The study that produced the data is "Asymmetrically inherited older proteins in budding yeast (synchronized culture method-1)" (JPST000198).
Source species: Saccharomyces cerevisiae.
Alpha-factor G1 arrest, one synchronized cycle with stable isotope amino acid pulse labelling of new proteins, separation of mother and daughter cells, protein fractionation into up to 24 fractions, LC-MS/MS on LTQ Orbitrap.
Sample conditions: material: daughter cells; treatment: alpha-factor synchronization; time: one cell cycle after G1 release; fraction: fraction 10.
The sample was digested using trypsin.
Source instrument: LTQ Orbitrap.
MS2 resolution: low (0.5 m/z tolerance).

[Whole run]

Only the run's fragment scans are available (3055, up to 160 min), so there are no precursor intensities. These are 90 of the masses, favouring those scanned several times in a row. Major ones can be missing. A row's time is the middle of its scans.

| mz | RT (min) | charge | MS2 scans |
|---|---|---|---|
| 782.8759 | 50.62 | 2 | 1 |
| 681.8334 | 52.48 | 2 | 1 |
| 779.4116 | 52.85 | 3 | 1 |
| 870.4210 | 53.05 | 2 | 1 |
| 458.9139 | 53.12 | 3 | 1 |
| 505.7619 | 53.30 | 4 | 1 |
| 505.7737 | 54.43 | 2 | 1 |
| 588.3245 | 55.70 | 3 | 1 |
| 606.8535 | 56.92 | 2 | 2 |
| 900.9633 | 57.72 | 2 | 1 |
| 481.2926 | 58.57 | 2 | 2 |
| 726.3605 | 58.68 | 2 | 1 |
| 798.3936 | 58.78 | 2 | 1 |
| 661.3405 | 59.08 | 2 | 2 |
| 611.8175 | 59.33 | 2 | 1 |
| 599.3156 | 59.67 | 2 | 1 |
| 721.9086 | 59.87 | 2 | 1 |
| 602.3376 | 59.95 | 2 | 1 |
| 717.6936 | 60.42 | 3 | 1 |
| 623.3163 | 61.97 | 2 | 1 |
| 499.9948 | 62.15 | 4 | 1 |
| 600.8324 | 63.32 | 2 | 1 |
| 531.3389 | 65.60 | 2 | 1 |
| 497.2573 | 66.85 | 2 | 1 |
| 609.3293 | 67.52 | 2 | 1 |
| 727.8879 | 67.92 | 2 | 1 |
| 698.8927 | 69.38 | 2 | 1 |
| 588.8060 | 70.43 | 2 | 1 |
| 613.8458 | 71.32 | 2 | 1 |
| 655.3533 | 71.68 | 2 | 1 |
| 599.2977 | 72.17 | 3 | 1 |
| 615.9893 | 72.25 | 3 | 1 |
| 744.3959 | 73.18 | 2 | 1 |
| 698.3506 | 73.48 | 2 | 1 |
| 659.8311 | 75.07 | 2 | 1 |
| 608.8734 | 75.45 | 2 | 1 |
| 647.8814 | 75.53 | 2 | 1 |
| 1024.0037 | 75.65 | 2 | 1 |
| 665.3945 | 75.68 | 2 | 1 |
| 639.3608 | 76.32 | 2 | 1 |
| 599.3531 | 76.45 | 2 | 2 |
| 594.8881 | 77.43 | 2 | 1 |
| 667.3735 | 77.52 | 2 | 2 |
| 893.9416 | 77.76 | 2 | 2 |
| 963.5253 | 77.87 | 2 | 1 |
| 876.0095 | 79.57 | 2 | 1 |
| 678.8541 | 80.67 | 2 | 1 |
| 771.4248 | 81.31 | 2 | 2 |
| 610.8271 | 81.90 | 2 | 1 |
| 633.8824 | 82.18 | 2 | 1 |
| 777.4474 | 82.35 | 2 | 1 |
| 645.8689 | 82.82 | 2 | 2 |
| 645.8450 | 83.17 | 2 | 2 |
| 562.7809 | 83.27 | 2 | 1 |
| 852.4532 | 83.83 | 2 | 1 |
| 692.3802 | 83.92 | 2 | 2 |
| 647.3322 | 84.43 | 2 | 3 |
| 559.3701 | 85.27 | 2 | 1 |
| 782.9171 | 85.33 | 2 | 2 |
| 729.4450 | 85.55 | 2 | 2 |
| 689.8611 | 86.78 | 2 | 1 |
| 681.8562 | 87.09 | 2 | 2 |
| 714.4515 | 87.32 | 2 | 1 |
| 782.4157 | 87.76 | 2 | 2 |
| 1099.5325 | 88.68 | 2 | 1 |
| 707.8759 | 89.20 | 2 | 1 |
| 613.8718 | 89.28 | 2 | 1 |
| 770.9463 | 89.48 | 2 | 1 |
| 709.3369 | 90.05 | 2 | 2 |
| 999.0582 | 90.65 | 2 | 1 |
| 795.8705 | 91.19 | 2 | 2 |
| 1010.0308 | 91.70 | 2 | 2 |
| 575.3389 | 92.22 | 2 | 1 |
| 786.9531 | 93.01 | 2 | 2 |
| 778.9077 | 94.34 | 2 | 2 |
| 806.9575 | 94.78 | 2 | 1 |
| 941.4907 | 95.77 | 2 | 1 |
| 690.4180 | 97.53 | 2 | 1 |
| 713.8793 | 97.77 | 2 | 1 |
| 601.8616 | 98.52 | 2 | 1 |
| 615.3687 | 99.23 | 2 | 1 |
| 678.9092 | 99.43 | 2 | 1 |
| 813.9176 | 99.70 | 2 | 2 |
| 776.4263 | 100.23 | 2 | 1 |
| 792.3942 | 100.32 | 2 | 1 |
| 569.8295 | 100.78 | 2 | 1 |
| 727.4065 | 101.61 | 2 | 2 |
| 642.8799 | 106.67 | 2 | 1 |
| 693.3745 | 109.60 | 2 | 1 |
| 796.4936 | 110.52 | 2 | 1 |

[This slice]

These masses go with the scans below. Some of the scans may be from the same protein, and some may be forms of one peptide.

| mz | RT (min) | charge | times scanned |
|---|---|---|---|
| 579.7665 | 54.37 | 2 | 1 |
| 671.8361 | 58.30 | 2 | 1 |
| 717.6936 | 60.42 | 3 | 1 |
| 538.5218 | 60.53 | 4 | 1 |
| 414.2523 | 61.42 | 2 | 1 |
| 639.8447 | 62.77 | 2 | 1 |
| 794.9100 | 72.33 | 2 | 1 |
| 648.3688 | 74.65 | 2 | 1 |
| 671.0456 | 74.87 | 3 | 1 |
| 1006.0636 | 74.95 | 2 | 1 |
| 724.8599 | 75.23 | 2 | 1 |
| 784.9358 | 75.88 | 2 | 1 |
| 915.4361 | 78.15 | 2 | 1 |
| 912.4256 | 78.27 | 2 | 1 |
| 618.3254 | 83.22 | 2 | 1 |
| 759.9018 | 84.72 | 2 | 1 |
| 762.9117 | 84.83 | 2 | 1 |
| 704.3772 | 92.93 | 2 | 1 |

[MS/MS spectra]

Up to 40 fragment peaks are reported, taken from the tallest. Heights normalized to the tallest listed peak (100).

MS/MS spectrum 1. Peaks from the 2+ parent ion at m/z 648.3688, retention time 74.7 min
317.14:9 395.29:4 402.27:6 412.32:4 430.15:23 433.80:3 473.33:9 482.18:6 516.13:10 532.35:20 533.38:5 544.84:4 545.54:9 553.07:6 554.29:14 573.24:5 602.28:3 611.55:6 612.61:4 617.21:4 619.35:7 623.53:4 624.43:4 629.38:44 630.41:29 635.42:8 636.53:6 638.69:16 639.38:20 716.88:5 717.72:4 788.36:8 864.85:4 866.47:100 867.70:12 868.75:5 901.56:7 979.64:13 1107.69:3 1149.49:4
Call: STQIPQFVLEK(+6) (75%)
Annotation:
317.14 9 b3
395.29 4 y3
402.27 6 a4
412.32 4 b4-H2O
430.15 23 b4
433.80 3 y7 2+
473.33 9 n/a
482.18 6 n/a
516.13 10 n/a
532.35 20 n/a
533.38 5 n/a
544.84 4 n/a
545.54 9 y9-H2O 2+
553.07 6 n/a
554.29 14 y9 2+
573.24 5 n/a
602.28 3 n/a
611.55 6 n/a
612.61 4 n/a
617.21 4 n/a
619.35 7 n/a
623.53 4 y5-H2O
624.43 4 y5-NH3
629.38 44 n/a
630.41 29 n/a
635.42 8 n/a
636.53 6 n/a
638.69 16 n/a
639.38 20 prec-H2O 2+
716.88 5 n/a
717.72 4 n/a
788.36 8 n/a
864.85 4 n/a
866.47 100 y7
867.70 12 n/a
868.75 5 n/a
901.56 7 b8
979.64 13 y8
1107.69 3 y9
1149.49 4 n/a

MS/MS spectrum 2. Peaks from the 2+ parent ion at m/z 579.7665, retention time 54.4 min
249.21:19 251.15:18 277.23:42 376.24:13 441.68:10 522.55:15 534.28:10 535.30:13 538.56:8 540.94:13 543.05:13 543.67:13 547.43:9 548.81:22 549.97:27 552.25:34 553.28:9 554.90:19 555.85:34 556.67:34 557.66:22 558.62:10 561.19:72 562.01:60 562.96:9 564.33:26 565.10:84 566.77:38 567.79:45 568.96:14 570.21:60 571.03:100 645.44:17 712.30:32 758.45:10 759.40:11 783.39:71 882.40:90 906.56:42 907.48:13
Call: FEVAC(cam)YQNK (99%)
Annotation:
249.21 19 a2
251.15 18 n/a
277.23 42 n/a
376.24 13 b3
441.68 10 y7 2+
522.55 15 n/a
534.28 10 y4-H2O
535.30 13 n/a
538.56 8 n/a
540.94 13 n/a
543.05 13 n/a
543.67 13 n/a
547.43 9 n/a
548.81 22 n/a
549.97 27 n/a
552.25 34 y4
553.28 9 y4 isotope
554.90 19 n/a
555.85 34 n/a
556.67 34 n/a
557.66 22 n/a
558.62 10 n/a
561.19 72 n/a
562.01 60 n/a
562.96 9 n/a
564.33 26 n/a
565.10 84 n/a
566.77 38 n/a
567.79 45 n/a
568.96 14 n/a
570.21 60 n/a
571.03 100 prec-H2O 2+
645.44 17 n/a
712.30 32 y5
758.45 10 n/a
759.40 11 n/a
783.39 71 y6
882.40 90 y7
906.56 42 n/a
907.48 13 n/a

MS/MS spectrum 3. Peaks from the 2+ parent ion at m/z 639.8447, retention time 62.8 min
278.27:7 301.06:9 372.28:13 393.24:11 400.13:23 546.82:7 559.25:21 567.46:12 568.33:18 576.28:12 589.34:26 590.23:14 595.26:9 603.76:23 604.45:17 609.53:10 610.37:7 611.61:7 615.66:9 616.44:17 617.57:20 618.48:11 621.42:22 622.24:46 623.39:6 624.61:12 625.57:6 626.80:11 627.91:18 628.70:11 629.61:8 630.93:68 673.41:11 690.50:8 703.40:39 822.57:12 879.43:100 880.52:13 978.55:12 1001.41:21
Call: VSNVGLNPVDMK(+6) (99%)
Annotation:
278.27 7 n/a
301.06 9 b3
372.28 13 a4
393.24 11 n/a
400.13 23 b4
546.82 7 y10 2+
559.25 21 n/a
567.46 12 n/a
568.33 18 n/a
576.28 12 n/a
589.34 26 n/a
590.23 14 n/a
595.26 9 y5
603.76 23 n/a
604.45 17 n/a
609.53 10 n/a
610.37 7 n/a
611.61 7 n/a
615.66 9 n/a
616.44 17 n/a
617.57 20 n/a
618.48 11 n/a
621.42 22 n/a
622.24 46 n/a
623.39 6 n/a
624.61 12 n/a
625.57 6 n/a
626.80 11 n/a
627.91 18 n/a
628.70 11 n/a
629.61 8 n/a
630.93 68 prec-H2O 2+
673.41 11 n/a
690.50 8 n/a
703.40 39 n/a
822.57 12 y7
879.43 100 y8
880.52 13 n/a
978.55 12 y9
1001.41 21 n/a

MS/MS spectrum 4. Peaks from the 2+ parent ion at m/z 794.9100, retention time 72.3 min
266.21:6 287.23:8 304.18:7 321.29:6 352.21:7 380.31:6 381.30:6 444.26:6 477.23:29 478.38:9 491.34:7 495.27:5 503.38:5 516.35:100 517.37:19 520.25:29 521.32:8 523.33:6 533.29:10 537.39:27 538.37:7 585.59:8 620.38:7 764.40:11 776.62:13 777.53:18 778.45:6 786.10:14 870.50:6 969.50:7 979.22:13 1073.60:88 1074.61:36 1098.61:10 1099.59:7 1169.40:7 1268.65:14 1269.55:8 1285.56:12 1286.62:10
Call: FRPDPAWVEAVSSK (99%)
Annotation:
266.21 6 n/a
287.23 8 b2-NH3
304.18 7 n/a
321.29 6 y3
352.21 7 n/a
380.31 6 n/a
381.30 6 n/a
444.26 6 y8-H2O 2+
477.23 29 n/a
478.38 9 n/a
491.34 7 y5
495.27 5 n/a
503.38 5 n/a
516.35 100 b4
517.37 19 b4 isotope
520.25 29 n/a
521.32 8 n/a
523.33 6 n/a
533.29 10 n/a
537.39 27 y10 2+
538.37 7 n/a
585.59 8 n/a
620.38 7 y6
764.40 11 n/a
776.62 13 n/a
777.53 18 n/a
778.45 6 n/a
786.10 14 prec-H2O 2+
870.50 6 b7
969.50 7 b8
979.22 13 n/a
1073.60 88 y10
1074.61 36 y10 isotope
1098.61 10 b9
1099.59 7 b9 isotope
1169.40 7 n/a
1268.65 14 b11
1269.55 8 b11 isotope
1285.56 12 y12
1286.62 10 y12 isotope

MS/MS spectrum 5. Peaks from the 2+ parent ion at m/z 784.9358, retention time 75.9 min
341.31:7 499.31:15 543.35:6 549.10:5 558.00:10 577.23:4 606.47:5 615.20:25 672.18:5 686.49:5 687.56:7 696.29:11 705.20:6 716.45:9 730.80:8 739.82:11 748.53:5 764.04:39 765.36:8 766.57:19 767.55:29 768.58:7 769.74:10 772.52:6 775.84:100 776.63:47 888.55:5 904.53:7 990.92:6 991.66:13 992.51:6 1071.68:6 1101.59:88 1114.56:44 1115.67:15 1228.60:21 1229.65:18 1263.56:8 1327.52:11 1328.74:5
Call: QLVNPETTAAAALAAK (90%)
Annotation:
341.31 7 b3
499.31 15 n/a
543.35 6 n/a
549.10 5 n/a
558.00 10 y12 2+
577.23 4 n/a
606.47 5 n/a
615.20 25 y7
672.18 5 n/a
686.49 5 y8
687.56 7 n/a
696.29 11 n/a
705.20 6 n/a
716.45 9 n/a
730.80 8 n/a
739.82 11 n/a
748.53 5 n/a
764.04 39 n/a
765.36 8 b7-NH3
766.57 19 n/a
767.55 29 n/a
768.58 7 n/a
769.74 10 n/a
772.52 6 n/a
775.84 100 prec-H2O 2+
776.63 47 n/a
888.55 5 y10
904.53 7 n/a
990.92 6 n/a
991.66 13 n/a
992.51 6 n/a
1071.68 6 n/a
1101.59 88 n/a
1114.56 44 y12
1115.67 15 y12 isotope
1228.60 21 y13
1229.65 18 y13 isotope
1263.56 8 b13-NH3
1327.52 11 y14
1328.74 5 n/a

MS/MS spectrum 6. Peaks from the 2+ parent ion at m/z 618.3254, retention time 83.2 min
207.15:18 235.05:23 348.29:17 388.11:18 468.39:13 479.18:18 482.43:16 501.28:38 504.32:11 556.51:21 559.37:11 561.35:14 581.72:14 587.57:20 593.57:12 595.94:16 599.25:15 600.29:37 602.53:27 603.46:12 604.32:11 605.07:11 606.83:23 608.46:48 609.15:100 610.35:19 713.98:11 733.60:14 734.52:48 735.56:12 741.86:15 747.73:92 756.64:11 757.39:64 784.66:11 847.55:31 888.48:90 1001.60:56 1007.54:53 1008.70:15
Call: SFIMFQESLK(+6) (99%)
Annotation:
207.15 18 a2
235.05 23 b2
348.29 17 b3
388.11 18 n/a
468.39 13 n/a
479.18 18 b4
482.43 16 y4
501.28 38 y8 2+
504.32 11 n/a
556.51 21 n/a
559.37 11 n/a
561.35 14 n/a
581.72 14 n/a
587.57 20 n/a
593.57 12 n/a
595.94 16 n/a
599.25 15 n/a
600.29 37 n/a
602.53 27 n/a
603.46 12 n/a
604.32 11 n/a
605.07 11 n/a
606.83 23 n/a
608.46 48 n/a
609.15 100 prec-H2O 2+
610.35 19 n/a
713.98 11 n/a
733.60 14 n/a
734.52 48 n/a
735.56 12 n/a
741.86 15 n/a
747.73 92 n/a
756.64 11 n/a
757.39 64 y6
784.66 11 n/a
847.55 31 n/a
888.48 90 y7
1001.60 56 y8
1007.54 53 n/a
1008.70 15 n/a

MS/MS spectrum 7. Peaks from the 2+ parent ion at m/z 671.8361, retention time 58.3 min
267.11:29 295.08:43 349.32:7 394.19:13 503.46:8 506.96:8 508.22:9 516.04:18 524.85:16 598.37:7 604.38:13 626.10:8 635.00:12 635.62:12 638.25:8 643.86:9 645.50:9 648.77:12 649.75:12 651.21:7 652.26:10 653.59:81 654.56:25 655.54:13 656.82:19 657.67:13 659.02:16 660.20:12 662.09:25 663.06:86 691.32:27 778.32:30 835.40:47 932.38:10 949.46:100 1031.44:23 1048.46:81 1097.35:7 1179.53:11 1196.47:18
Call: FFVNGSSTEQVK (99%)
Annotation:
267.11 29 a2
295.08 43 b2
349.32 7 n/a
394.19 13 b3
503.46 8 n/a
506.96 8 n/a
508.22 9 b4
516.04 18 n/a
524.85 16 y10 2+
598.37 7 y11 2+
604.38 13 y5
626.10 8 n/a
635.00 12 n/a
635.62 12 n/a
638.25 8 n/a
643.86 9 n/a
645.50 9 n/a
648.77 12 n/a
649.75 12 n/a
651.21 7 n/a
652.26 10 b6
653.59 81 n/a
654.56 25 n/a
655.54 13 n/a
656.82 19 n/a
657.67 13 n/a
659.02 16 n/a
660.20 12 n/a
662.09 25 n/a
663.06 86 prec-H2O 2+
691.32 27 y6
778.32 30 y7
835.40 47 y8
932.38 10 y9-NH3
949.46 100 y9
1031.44 23 y10-NH3
1048.46 81 y10
1097.35 7 b10
1179.53 11 b11-NH3
1196.47 18 b11

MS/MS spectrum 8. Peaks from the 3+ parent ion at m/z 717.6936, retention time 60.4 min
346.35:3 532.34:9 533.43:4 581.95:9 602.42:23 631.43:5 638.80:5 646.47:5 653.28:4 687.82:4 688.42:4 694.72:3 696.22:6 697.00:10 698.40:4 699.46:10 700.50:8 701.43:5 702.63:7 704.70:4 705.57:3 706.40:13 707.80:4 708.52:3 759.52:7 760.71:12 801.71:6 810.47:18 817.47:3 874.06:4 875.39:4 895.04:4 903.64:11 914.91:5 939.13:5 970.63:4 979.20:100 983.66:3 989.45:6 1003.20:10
Call: KGHPIIIC(cam)NENDEVWAQK (99%)
Annotation:
346.35 3 y3
532.34 9 y4
533.43 4 n/a
581.95 9 b10 2+
602.42 23 n/a
631.43 5 y5
638.80 5 b11 2+
646.47 5 b6
653.28 4 n/a
687.82 4 n/a
688.42 4 n/a
694.72 3 n/a
696.22 6 n/a
697.00 10 y11 2+
698.40 4 n/a
699.46 10 n/a
700.50 8 n/a
701.43 5 n/a
702.63 7 n/a
704.70 4 n/a
705.57 3 n/a
706.40 13 n/a
707.80 4 n/a
708.52 3 n/a
759.52 7 b7
760.71 12 b13 2+
801.71 6 n/a
810.47 18 n/a
817.47 3 n/a
874.06 4 n/a
875.39 4 y7
895.04 4 n/a
903.64 11 b15 2+
914.91 5 y15 2+
939.13 5 b16 2+
970.63 4 n/a
979.20 100 n/a
983.66 3 y16 2+
989.45 6 y8
1003.20 10 b17 2+ or y17-H2O 2+

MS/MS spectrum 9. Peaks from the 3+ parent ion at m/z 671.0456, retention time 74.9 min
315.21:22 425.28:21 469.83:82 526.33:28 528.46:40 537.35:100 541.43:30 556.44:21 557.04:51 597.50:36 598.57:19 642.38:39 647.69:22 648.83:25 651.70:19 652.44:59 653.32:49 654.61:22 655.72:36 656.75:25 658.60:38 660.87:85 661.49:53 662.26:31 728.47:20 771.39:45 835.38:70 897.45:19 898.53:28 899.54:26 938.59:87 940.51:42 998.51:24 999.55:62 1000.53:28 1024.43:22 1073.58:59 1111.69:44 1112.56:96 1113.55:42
Call: SRPTVIYANAPIEEKPLI (90%)
Annotation:
315.21 22 n/a
425.28 21 b4-NH3
469.83 82 y8 2+
526.33 28 n/a
528.46 40 n/a
537.35 100 b10 2+
541.43 30 b5
556.44 21 n/a
557.04 51 n/a
597.50 36 n/a
598.57 19 n/a
642.38 39 b12 2+ or y17 3+
647.69 22 n/a
648.83 25 n/a
651.70 19 n/a
652.44 59 n/a
653.32 49 n/a
654.61 22 b6
655.72 36 n/a
656.75 25 n/a
658.60 38 n/a
660.87 85 n/a
661.49 53 n/a
662.26 31 n/a
728.47 20 y6
771.39 45 b14 2+
835.38 70 b15 2+
897.45 19 n/a
898.53 28 n/a
899.54 26 n/a
938.59 87 y8
940.51 42 b17 2+
998.51 24 n/a
999.55 62 n/a
1000.53 28 n/a
1024.43 22 n/a
1073.58 59 b10
1111.69 44 n/a
1112.56 96 n/a
1113.55 42 n/a

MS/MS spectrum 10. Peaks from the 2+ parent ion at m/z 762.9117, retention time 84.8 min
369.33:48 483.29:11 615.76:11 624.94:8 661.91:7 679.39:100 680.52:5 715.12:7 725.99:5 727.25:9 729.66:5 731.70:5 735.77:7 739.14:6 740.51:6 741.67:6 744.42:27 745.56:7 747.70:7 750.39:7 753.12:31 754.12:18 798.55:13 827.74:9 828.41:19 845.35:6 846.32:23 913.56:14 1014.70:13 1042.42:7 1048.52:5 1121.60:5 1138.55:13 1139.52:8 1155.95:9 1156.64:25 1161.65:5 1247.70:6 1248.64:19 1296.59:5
Call: YISFTDLPVNPPR(+6) (99%)
Annotation:
369.33 48 n/a
483.29 11 a4
615.76 11 n/a
624.94 8 y11 2+
661.91 7 n/a
679.39 100 n/a
680.52 5 n/a
715.12 7 n/a
725.99 5 n/a
727.25 9 b6
729.66 5 n/a
731.70 5 n/a
735.77 7 n/a
739.14 6 n/a
740.51 6 n/a
741.67 6 n/a
744.42 27 n/a
745.56 7 n/a
747.70 7 n/a
750.39 7 n/a
753.12 31 n/a
754.12 18 n/a
798.55 13 y7
827.74 9 n/a
828.41 19 n/a
845.35 6 n/a
846.32 23 n/a
913.56 14 y8
1014.70 13 y9
1042.42 7 n/a
1048.52 5 n/a
1121.60 5 n/a
1138.55 13 n/a
1139.52 8 n/a
1155.95 9 n/a
1156.64 25 n/a
1161.65 5 y10
1247.70 6 b11
1248.64 19 y11
1296.59 5 n/a

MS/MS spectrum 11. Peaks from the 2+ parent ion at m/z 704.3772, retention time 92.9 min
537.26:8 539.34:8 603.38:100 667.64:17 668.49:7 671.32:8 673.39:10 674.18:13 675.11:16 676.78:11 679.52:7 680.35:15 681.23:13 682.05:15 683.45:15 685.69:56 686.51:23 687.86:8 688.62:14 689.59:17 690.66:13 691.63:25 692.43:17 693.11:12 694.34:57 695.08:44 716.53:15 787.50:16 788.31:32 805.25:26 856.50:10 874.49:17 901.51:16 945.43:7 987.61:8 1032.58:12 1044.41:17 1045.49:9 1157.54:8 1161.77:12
Call: FVEMNAIPFIAR (99%)
Annotation:
537.26 8 n/a
539.34 8 n/a
603.38 100 y5
667.64 17 n/a
668.49 7 n/a
671.32 8 n/a
673.39 10 n/a
674.18 13 n/a
675.11 16 n/a
676.78 11 n/a
679.52 7 n/a
680.35 15 n/a
681.23 13 n/a
682.05 15 n/a
683.45 15 n/a
685.69 56 n/a
686.51 23 n/a
687.86 8 n/a
688.62 14 n/a
689.59 17 n/a
690.66 13 n/a
691.63 25 n/a
692.43 17 n/a
693.11 12 n/a
694.34 57 n/a
695.08 44 prec-H2O 2+
716.53 15 y6
787.50 16 y7
788.31 32 n/a
805.25 26 n/a
856.50 10 n/a
874.49 17 a8
901.51 16 y8
945.43 7 n/a
987.61 8 n/a
1032.58 12 y9
1044.41 17 n/a
1045.49 9 n/a
1157.54 8 n/a
1161.77 12 y10

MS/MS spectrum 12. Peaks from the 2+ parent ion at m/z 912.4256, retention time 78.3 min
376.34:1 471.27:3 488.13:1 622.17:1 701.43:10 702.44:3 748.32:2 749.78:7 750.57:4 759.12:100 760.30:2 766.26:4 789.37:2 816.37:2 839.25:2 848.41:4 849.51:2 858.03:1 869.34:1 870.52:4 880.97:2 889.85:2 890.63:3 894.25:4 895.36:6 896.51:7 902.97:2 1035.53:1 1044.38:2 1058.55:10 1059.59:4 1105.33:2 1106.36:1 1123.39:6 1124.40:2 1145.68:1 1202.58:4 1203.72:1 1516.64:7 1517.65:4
Call: FC(cam)PGC(cam)GSPLFPVEAGTK (99%)
Annotation:
376.34 1 n/a
471.27 3 n/a
488.13 1 n/a
622.17 1 b5
701.43 10 y7
702.44 3 y7 isotope
748.32 2 b7-H2O
749.78 7 n/a
750.57 4 n/a
759.12 100 y15 2+
760.30 2 n/a
766.26 4 b7
789.37 2 n/a
816.37 2 n/a
839.25 2 n/a
848.41 4 y8
849.51 2 y8 isotope
858.03 1 n/a
869.34 1 n/a
870.52 4 n/a
880.97 2 n/a
889.85 2 n/a
890.63 3 n/a
894.25 4 n/a
895.36 6 n/a
896.51 7 n/a
902.97 2 n/a
1035.53 1 n/a
1044.38 2 n/a
1058.55 10 y10
1059.59 4 y10 isotope
1105.33 2 b10-H2O
1106.36 1 n/a
1123.39 6 b10
1124.40 2 b10 isotope
1145.68 1 n/a
1202.58 4 y12
1203.72 1 y12 isotope
1516.64 7 y15
1517.65 4 y15 isotope

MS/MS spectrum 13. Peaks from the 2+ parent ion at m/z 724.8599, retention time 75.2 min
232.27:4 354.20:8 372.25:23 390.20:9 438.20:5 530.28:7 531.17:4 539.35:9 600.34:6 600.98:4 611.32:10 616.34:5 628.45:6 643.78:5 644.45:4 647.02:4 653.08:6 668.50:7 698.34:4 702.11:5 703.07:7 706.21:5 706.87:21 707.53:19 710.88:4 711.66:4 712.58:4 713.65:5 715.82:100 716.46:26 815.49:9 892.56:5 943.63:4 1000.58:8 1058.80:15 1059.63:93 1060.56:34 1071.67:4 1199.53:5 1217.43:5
Call: SGSGTPFFETSLGR(+6) (99%)
Annotation:
232.27 4 b3
354.20 8 n/a
372.25 23 b5-H2O
390.20 9 b5
438.20 5 y4
530.28 7 y9 2+
531.17 4 n/a
539.35 9 y5
600.34 6 y11-H2O 2+
600.98 4 n/a
611.32 10 n/a
616.34 5 b7-H2O
628.45 6 n/a
643.78 5 n/a
644.45 4 n/a
647.02 4 n/a
653.08 6 y12 2+
668.50 7 y6
698.34 4 n/a
702.11 5 n/a
703.07 7 n/a
706.21 5 n/a
706.87 21 n/a
707.53 19 n/a
710.88 4 n/a
711.66 4 n/a
712.58 4 n/a
713.65 5 n/a
715.82 100 prec-H2O 2+
716.46 26 n/a
815.49 9 y7
892.56 5 b9-H2O
943.63 4 n/a
1000.58 8 n/a
1058.80 15 n/a
1059.63 93 y9
1060.56 34 y9 isotope
1071.67 4 n/a
1199.53 5 n/a
1217.43 5 n/a

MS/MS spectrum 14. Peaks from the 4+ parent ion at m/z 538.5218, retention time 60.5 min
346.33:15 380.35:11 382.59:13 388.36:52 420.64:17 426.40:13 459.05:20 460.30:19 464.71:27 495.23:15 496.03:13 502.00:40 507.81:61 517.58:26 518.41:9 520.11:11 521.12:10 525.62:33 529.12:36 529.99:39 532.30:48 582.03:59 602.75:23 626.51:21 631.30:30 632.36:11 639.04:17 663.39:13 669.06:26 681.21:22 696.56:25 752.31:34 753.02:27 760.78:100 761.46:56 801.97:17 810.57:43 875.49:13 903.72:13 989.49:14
Same neutral mass as scan 8, in a different charge state and at about the same time. Recurring here: scan 8's b10 2+, b11 2+, b15 2+, y3, y4, y5, y7 and y8.
Call: KGHPIIIC(cam)NENDEVWAQK (99%)
Annotation:
346.33 15 y3
380.35 11 b7 2+
382.59 13 n/a
388.36 52 n/a
420.64 17 n/a
426.40 13 n/a
459.05 20 n/a
460.30 19 n/a
464.71 27 n/a
495.23 15 n/a
496.03 13 n/a
502.00 40 n/a
507.81 61 b13 3+
517.58 26 b9 2+
518.41 9 n/a
520.11 11 n/a
521.12 10 n/a
525.62 33 n/a
529.12 36 n/a
529.99 39 n/a
532.30 48 y4
582.03 59 b10 2+
602.75 23 n/a
626.51 21 n/a
631.30 30 y5
632.36 11 y5 isotope
639.04 17 b11 2+
663.39 13 n/a
669.06 26 n/a
681.21 22 n/a
696.56 25 b12 2+
752.31 34 n/a
753.02 27 n/a
760.78 100 y6 or b13 2+
761.46 56 n/a
801.97 17 n/a
810.57 43 n/a
875.49 13 y7
903.72 13 b15 2+
989.49 14 y8

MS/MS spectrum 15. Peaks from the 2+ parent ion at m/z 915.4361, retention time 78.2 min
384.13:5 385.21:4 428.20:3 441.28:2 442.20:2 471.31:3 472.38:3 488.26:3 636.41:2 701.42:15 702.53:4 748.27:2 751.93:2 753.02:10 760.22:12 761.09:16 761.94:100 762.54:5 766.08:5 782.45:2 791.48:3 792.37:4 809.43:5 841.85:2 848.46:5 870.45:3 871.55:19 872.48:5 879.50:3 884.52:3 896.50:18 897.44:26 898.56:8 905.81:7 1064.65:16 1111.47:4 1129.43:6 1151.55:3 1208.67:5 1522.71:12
Relative to scan 12, the neutral mass is about 6.02 Da heavier. Shared peaks include that scan's b7. Shifted by that mass, divided by the ion's charge: scan 12's y10 to 1064.65, y12 to 1208.67, y15 to 1522.71, y15 2+ to 761.94.
Call: FC(cam)PGC(cam)GSPLFPVEAGTK(+6) (90%)
Annotation:
384.13 5 n/a
385.21 4 n/a
428.20 3 n/a
441.28 2 n/a
442.20 2 n/a
471.31 3 n/a
472.38 3 n/a
488.26 3 n/a
636.41 2 n/a
701.42 15 n/a
702.53 4 n/a
748.27 2 b7-H2O
751.93 2 n/a
753.02 10 y15-H2O 2+
760.22 12 n/a
761.09 16 n/a
761.94 100 y15 2+
762.54 5 n/a
766.08 5 b7
782.45 2 n/a
791.48 3 n/a
792.37 4 n/a
809.43 5 n/a
841.85 2 y16 2+
848.46 5 n/a
870.45 3 n/a
871.55 19 n/a
872.48 5 n/a
879.50 3 n/a
884.52 3 n/a
896.50 18 n/a
897.44 26 n/a
898.56 8 n/a
905.81 7 n/a
1064.65 16 y10
1111.47 4 n/a
1129.43 6 n/a
1151.55 3 y11
1208.67 5 y12
1522.71 12 y15

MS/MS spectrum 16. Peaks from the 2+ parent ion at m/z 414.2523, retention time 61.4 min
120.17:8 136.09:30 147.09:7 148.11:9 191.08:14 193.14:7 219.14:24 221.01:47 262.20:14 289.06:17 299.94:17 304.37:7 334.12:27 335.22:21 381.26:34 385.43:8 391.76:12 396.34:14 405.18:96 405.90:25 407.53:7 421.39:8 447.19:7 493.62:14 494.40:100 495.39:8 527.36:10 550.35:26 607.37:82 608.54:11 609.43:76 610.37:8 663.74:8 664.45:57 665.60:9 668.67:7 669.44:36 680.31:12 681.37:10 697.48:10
Call: YGIILDK(+6) (98%)
Annotation:
120.17 8 n/a
136.09 30 n/a
147.09 7 n/a
148.11 9 n/a
191.08 14 n/a
193.14 7 a2
219.14 24 n/a
221.01 47 b2
262.20 14 n/a
289.06 17 n/a
299.94 17 n/a
304.37 7 y5 2+
334.12 27 b3
335.22 21 n/a
381.26 34 y3
385.43 8 n/a
391.76 12 n/a
396.34 14 n/a
405.18 96 prec-H2O 2+
405.90 25 n/a
407.53 7 n/a
421.39 8 n/a
447.19 7 b4
493.62 14 n/a
494.40 100 y4
495.39 8 y4 isotope
527.36 10 n/a
550.35 26 n/a
607.37 82 y5
608.54 11 y5 isotope
609.43 76 n/a
610.37 8 n/a
663.74 8 n/a
664.45 57 y6
665.60 9 y6 isotope
668.67 7 n/a
669.44 36 n/a
680.31 12 n/a
681.37 10 n/a
697.48 10 n/a

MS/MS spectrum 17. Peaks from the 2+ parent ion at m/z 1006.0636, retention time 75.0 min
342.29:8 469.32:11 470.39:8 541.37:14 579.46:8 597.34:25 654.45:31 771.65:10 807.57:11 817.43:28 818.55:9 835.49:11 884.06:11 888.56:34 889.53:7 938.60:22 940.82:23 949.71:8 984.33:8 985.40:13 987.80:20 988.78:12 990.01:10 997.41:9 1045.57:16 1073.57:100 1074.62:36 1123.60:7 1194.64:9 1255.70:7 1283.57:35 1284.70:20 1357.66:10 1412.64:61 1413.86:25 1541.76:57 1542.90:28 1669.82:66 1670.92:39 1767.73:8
Same neutral mass as scan 9, in a different charge state and at about the same time. Shared peaks include that scan's b5, b6, b10, b14 2+, b15 2+, b17 2+ and y8.
Call: SRPTVIYANAPIEEKPLI (99%)
Annotation:
342.29 8 y3
469.32 11 n/a
470.39 8 n/a
541.37 14 b5
579.46 8 n/a
597.34 25 n/a
654.45 31 b6
771.65 10 b14 2+
807.57 11 n/a
817.43 28 b7
818.55 9 b7 isotope
835.49 11 b15 2+
884.06 11 b16 2+
888.56 34 b8
889.53 7 b8 isotope
938.60 22 y8
940.82 23 b17 2+
949.71 8 n/a
984.33 8 b9-H2O
985.40 13 b9-NH3
987.80 20 n/a
988.78 12 n/a
990.01 10 n/a
997.41 9 n/a
1045.57 16 a10
1073.57 100 b10
1074.62 36 b10 isotope
1123.60 7 y10
1194.64 9 y11
1255.70 7 a12
1283.57 35 b12
1284.70 20 b12 isotope
1357.66 10 y12
1412.64 61 b13
1413.86 25 n/a
1541.76 57 b14
1542.90 28 b14 isotope
1669.82 66 b15
1670.92 39 y15
1767.73 8 y16

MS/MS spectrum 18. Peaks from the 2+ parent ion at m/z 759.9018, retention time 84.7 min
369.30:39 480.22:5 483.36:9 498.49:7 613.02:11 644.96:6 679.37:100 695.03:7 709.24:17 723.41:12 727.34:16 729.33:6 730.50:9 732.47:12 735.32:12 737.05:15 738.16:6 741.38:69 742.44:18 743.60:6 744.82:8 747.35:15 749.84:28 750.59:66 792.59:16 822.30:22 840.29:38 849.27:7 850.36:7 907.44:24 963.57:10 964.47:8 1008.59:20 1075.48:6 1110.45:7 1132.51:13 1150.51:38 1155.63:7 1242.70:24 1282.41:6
Against scan 10, this peptide measures about 6.02 Da lighter. Recurring here: scan 10's b6. Moved by the same mass: that scan's y7 to 792.59, y8 to 907.44, y9 to 1008.59, y10 to 1155.63, y11 to 1242.70.
Call: YISFTDLPVNPPR (99%)
Annotation:
369.30 39 y3
480.22 5 n/a
483.36 9 y4
498.49 7 n/a
613.02 11 y11-H2O 2+
644.96 6 n/a
679.37 100 y6
695.03 7 n/a
709.24 17 b6-H2O
723.41 12 n/a
727.34 16 b6
729.33 6 n/a
730.50 9 n/a
732.47 12 n/a
735.32 12 n/a
737.05 15 n/a
738.16 6 n/a
741.38 69 n/a
742.44 18 n/a
743.60 6 n/a
744.82 8 n/a
747.35 15 n/a
749.84 28 n/a
750.59 66 prec-H2O 2+
792.59 16 y7
822.30 22 b7-H2O
840.29 38 b7
849.27 7 n/a
850.36 7 n/a
907.44 24 y8
963.57 10 n/a
964.47 8 n/a
1008.59 20 y9
1075.48 6 n/a
1110.45 7 n/a
1132.51 13 b10-H2O
1150.51 38 b10
1155.63 7 y10
1242.70 24 y11
1282.41 6 n/a

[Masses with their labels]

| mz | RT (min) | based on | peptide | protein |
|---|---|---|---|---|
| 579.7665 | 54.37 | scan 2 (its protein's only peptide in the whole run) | FEVAC(cam)YQNK | SDO1 (rests on one peptide) |
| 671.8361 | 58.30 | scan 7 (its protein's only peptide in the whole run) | FFVNGSSTEQVK | MET18 (rests on one peptide) |
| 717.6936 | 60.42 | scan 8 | KGHPIIIC(cam)NENDEVWAQK | GFA1 |
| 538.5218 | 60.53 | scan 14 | KGHPIIIC(cam)NENDEVWAQK | GFA1 |
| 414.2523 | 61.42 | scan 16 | YGIILDK(+6) | ALA1 |
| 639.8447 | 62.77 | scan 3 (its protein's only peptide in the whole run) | VSNVGLNPVDMK(+6) | AST1 (rests on one peptide) |
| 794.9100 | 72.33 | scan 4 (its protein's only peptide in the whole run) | FRPDPAWVEAVSSK | TIF4632 (rests on one peptide) |
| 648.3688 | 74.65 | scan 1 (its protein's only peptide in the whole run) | STQIPQFVLEK(+6) (uncertain) | DHR2, if the peptide is right (rests on one peptide) |
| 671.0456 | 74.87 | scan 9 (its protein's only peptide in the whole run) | SRPTVIYANAPIEEKPLI | PUN1 (rests on one peptide) |
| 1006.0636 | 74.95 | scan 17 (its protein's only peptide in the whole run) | SRPTVIYANAPIEEKPLI | PUN1 (rests on one peptide) |
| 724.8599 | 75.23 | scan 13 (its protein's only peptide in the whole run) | SGSGTPFFETSLGR(+6) | IOC2 (rests on one peptide) |
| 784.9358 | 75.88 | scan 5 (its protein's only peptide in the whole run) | QLVNPETTAAAALAAK | FHL1 (rests on one peptide) |
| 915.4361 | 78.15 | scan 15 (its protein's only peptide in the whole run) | FC(cam)PGC(cam)GSPLFPVEAGTK(+6) | NPY1 (rests on one peptide) |
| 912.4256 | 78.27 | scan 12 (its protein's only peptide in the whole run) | FC(cam)PGC(cam)GSPLFPVEAGTK | NPY1 (rests on one peptide) |
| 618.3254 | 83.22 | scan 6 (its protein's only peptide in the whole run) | SFIMFQESLK(+6) | CTR9 (rests on one peptide) |
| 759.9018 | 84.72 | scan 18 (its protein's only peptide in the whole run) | YISFTDLPVNPPR | YNR021W (rests on one peptide) |
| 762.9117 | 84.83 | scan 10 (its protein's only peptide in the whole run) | YISFTDLPVNPPR(+6) | YNR021W (rests on one peptide) |
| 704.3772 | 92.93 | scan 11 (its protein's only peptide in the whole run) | FVEMNAIPFIAR | OST6 (rests on one peptide) |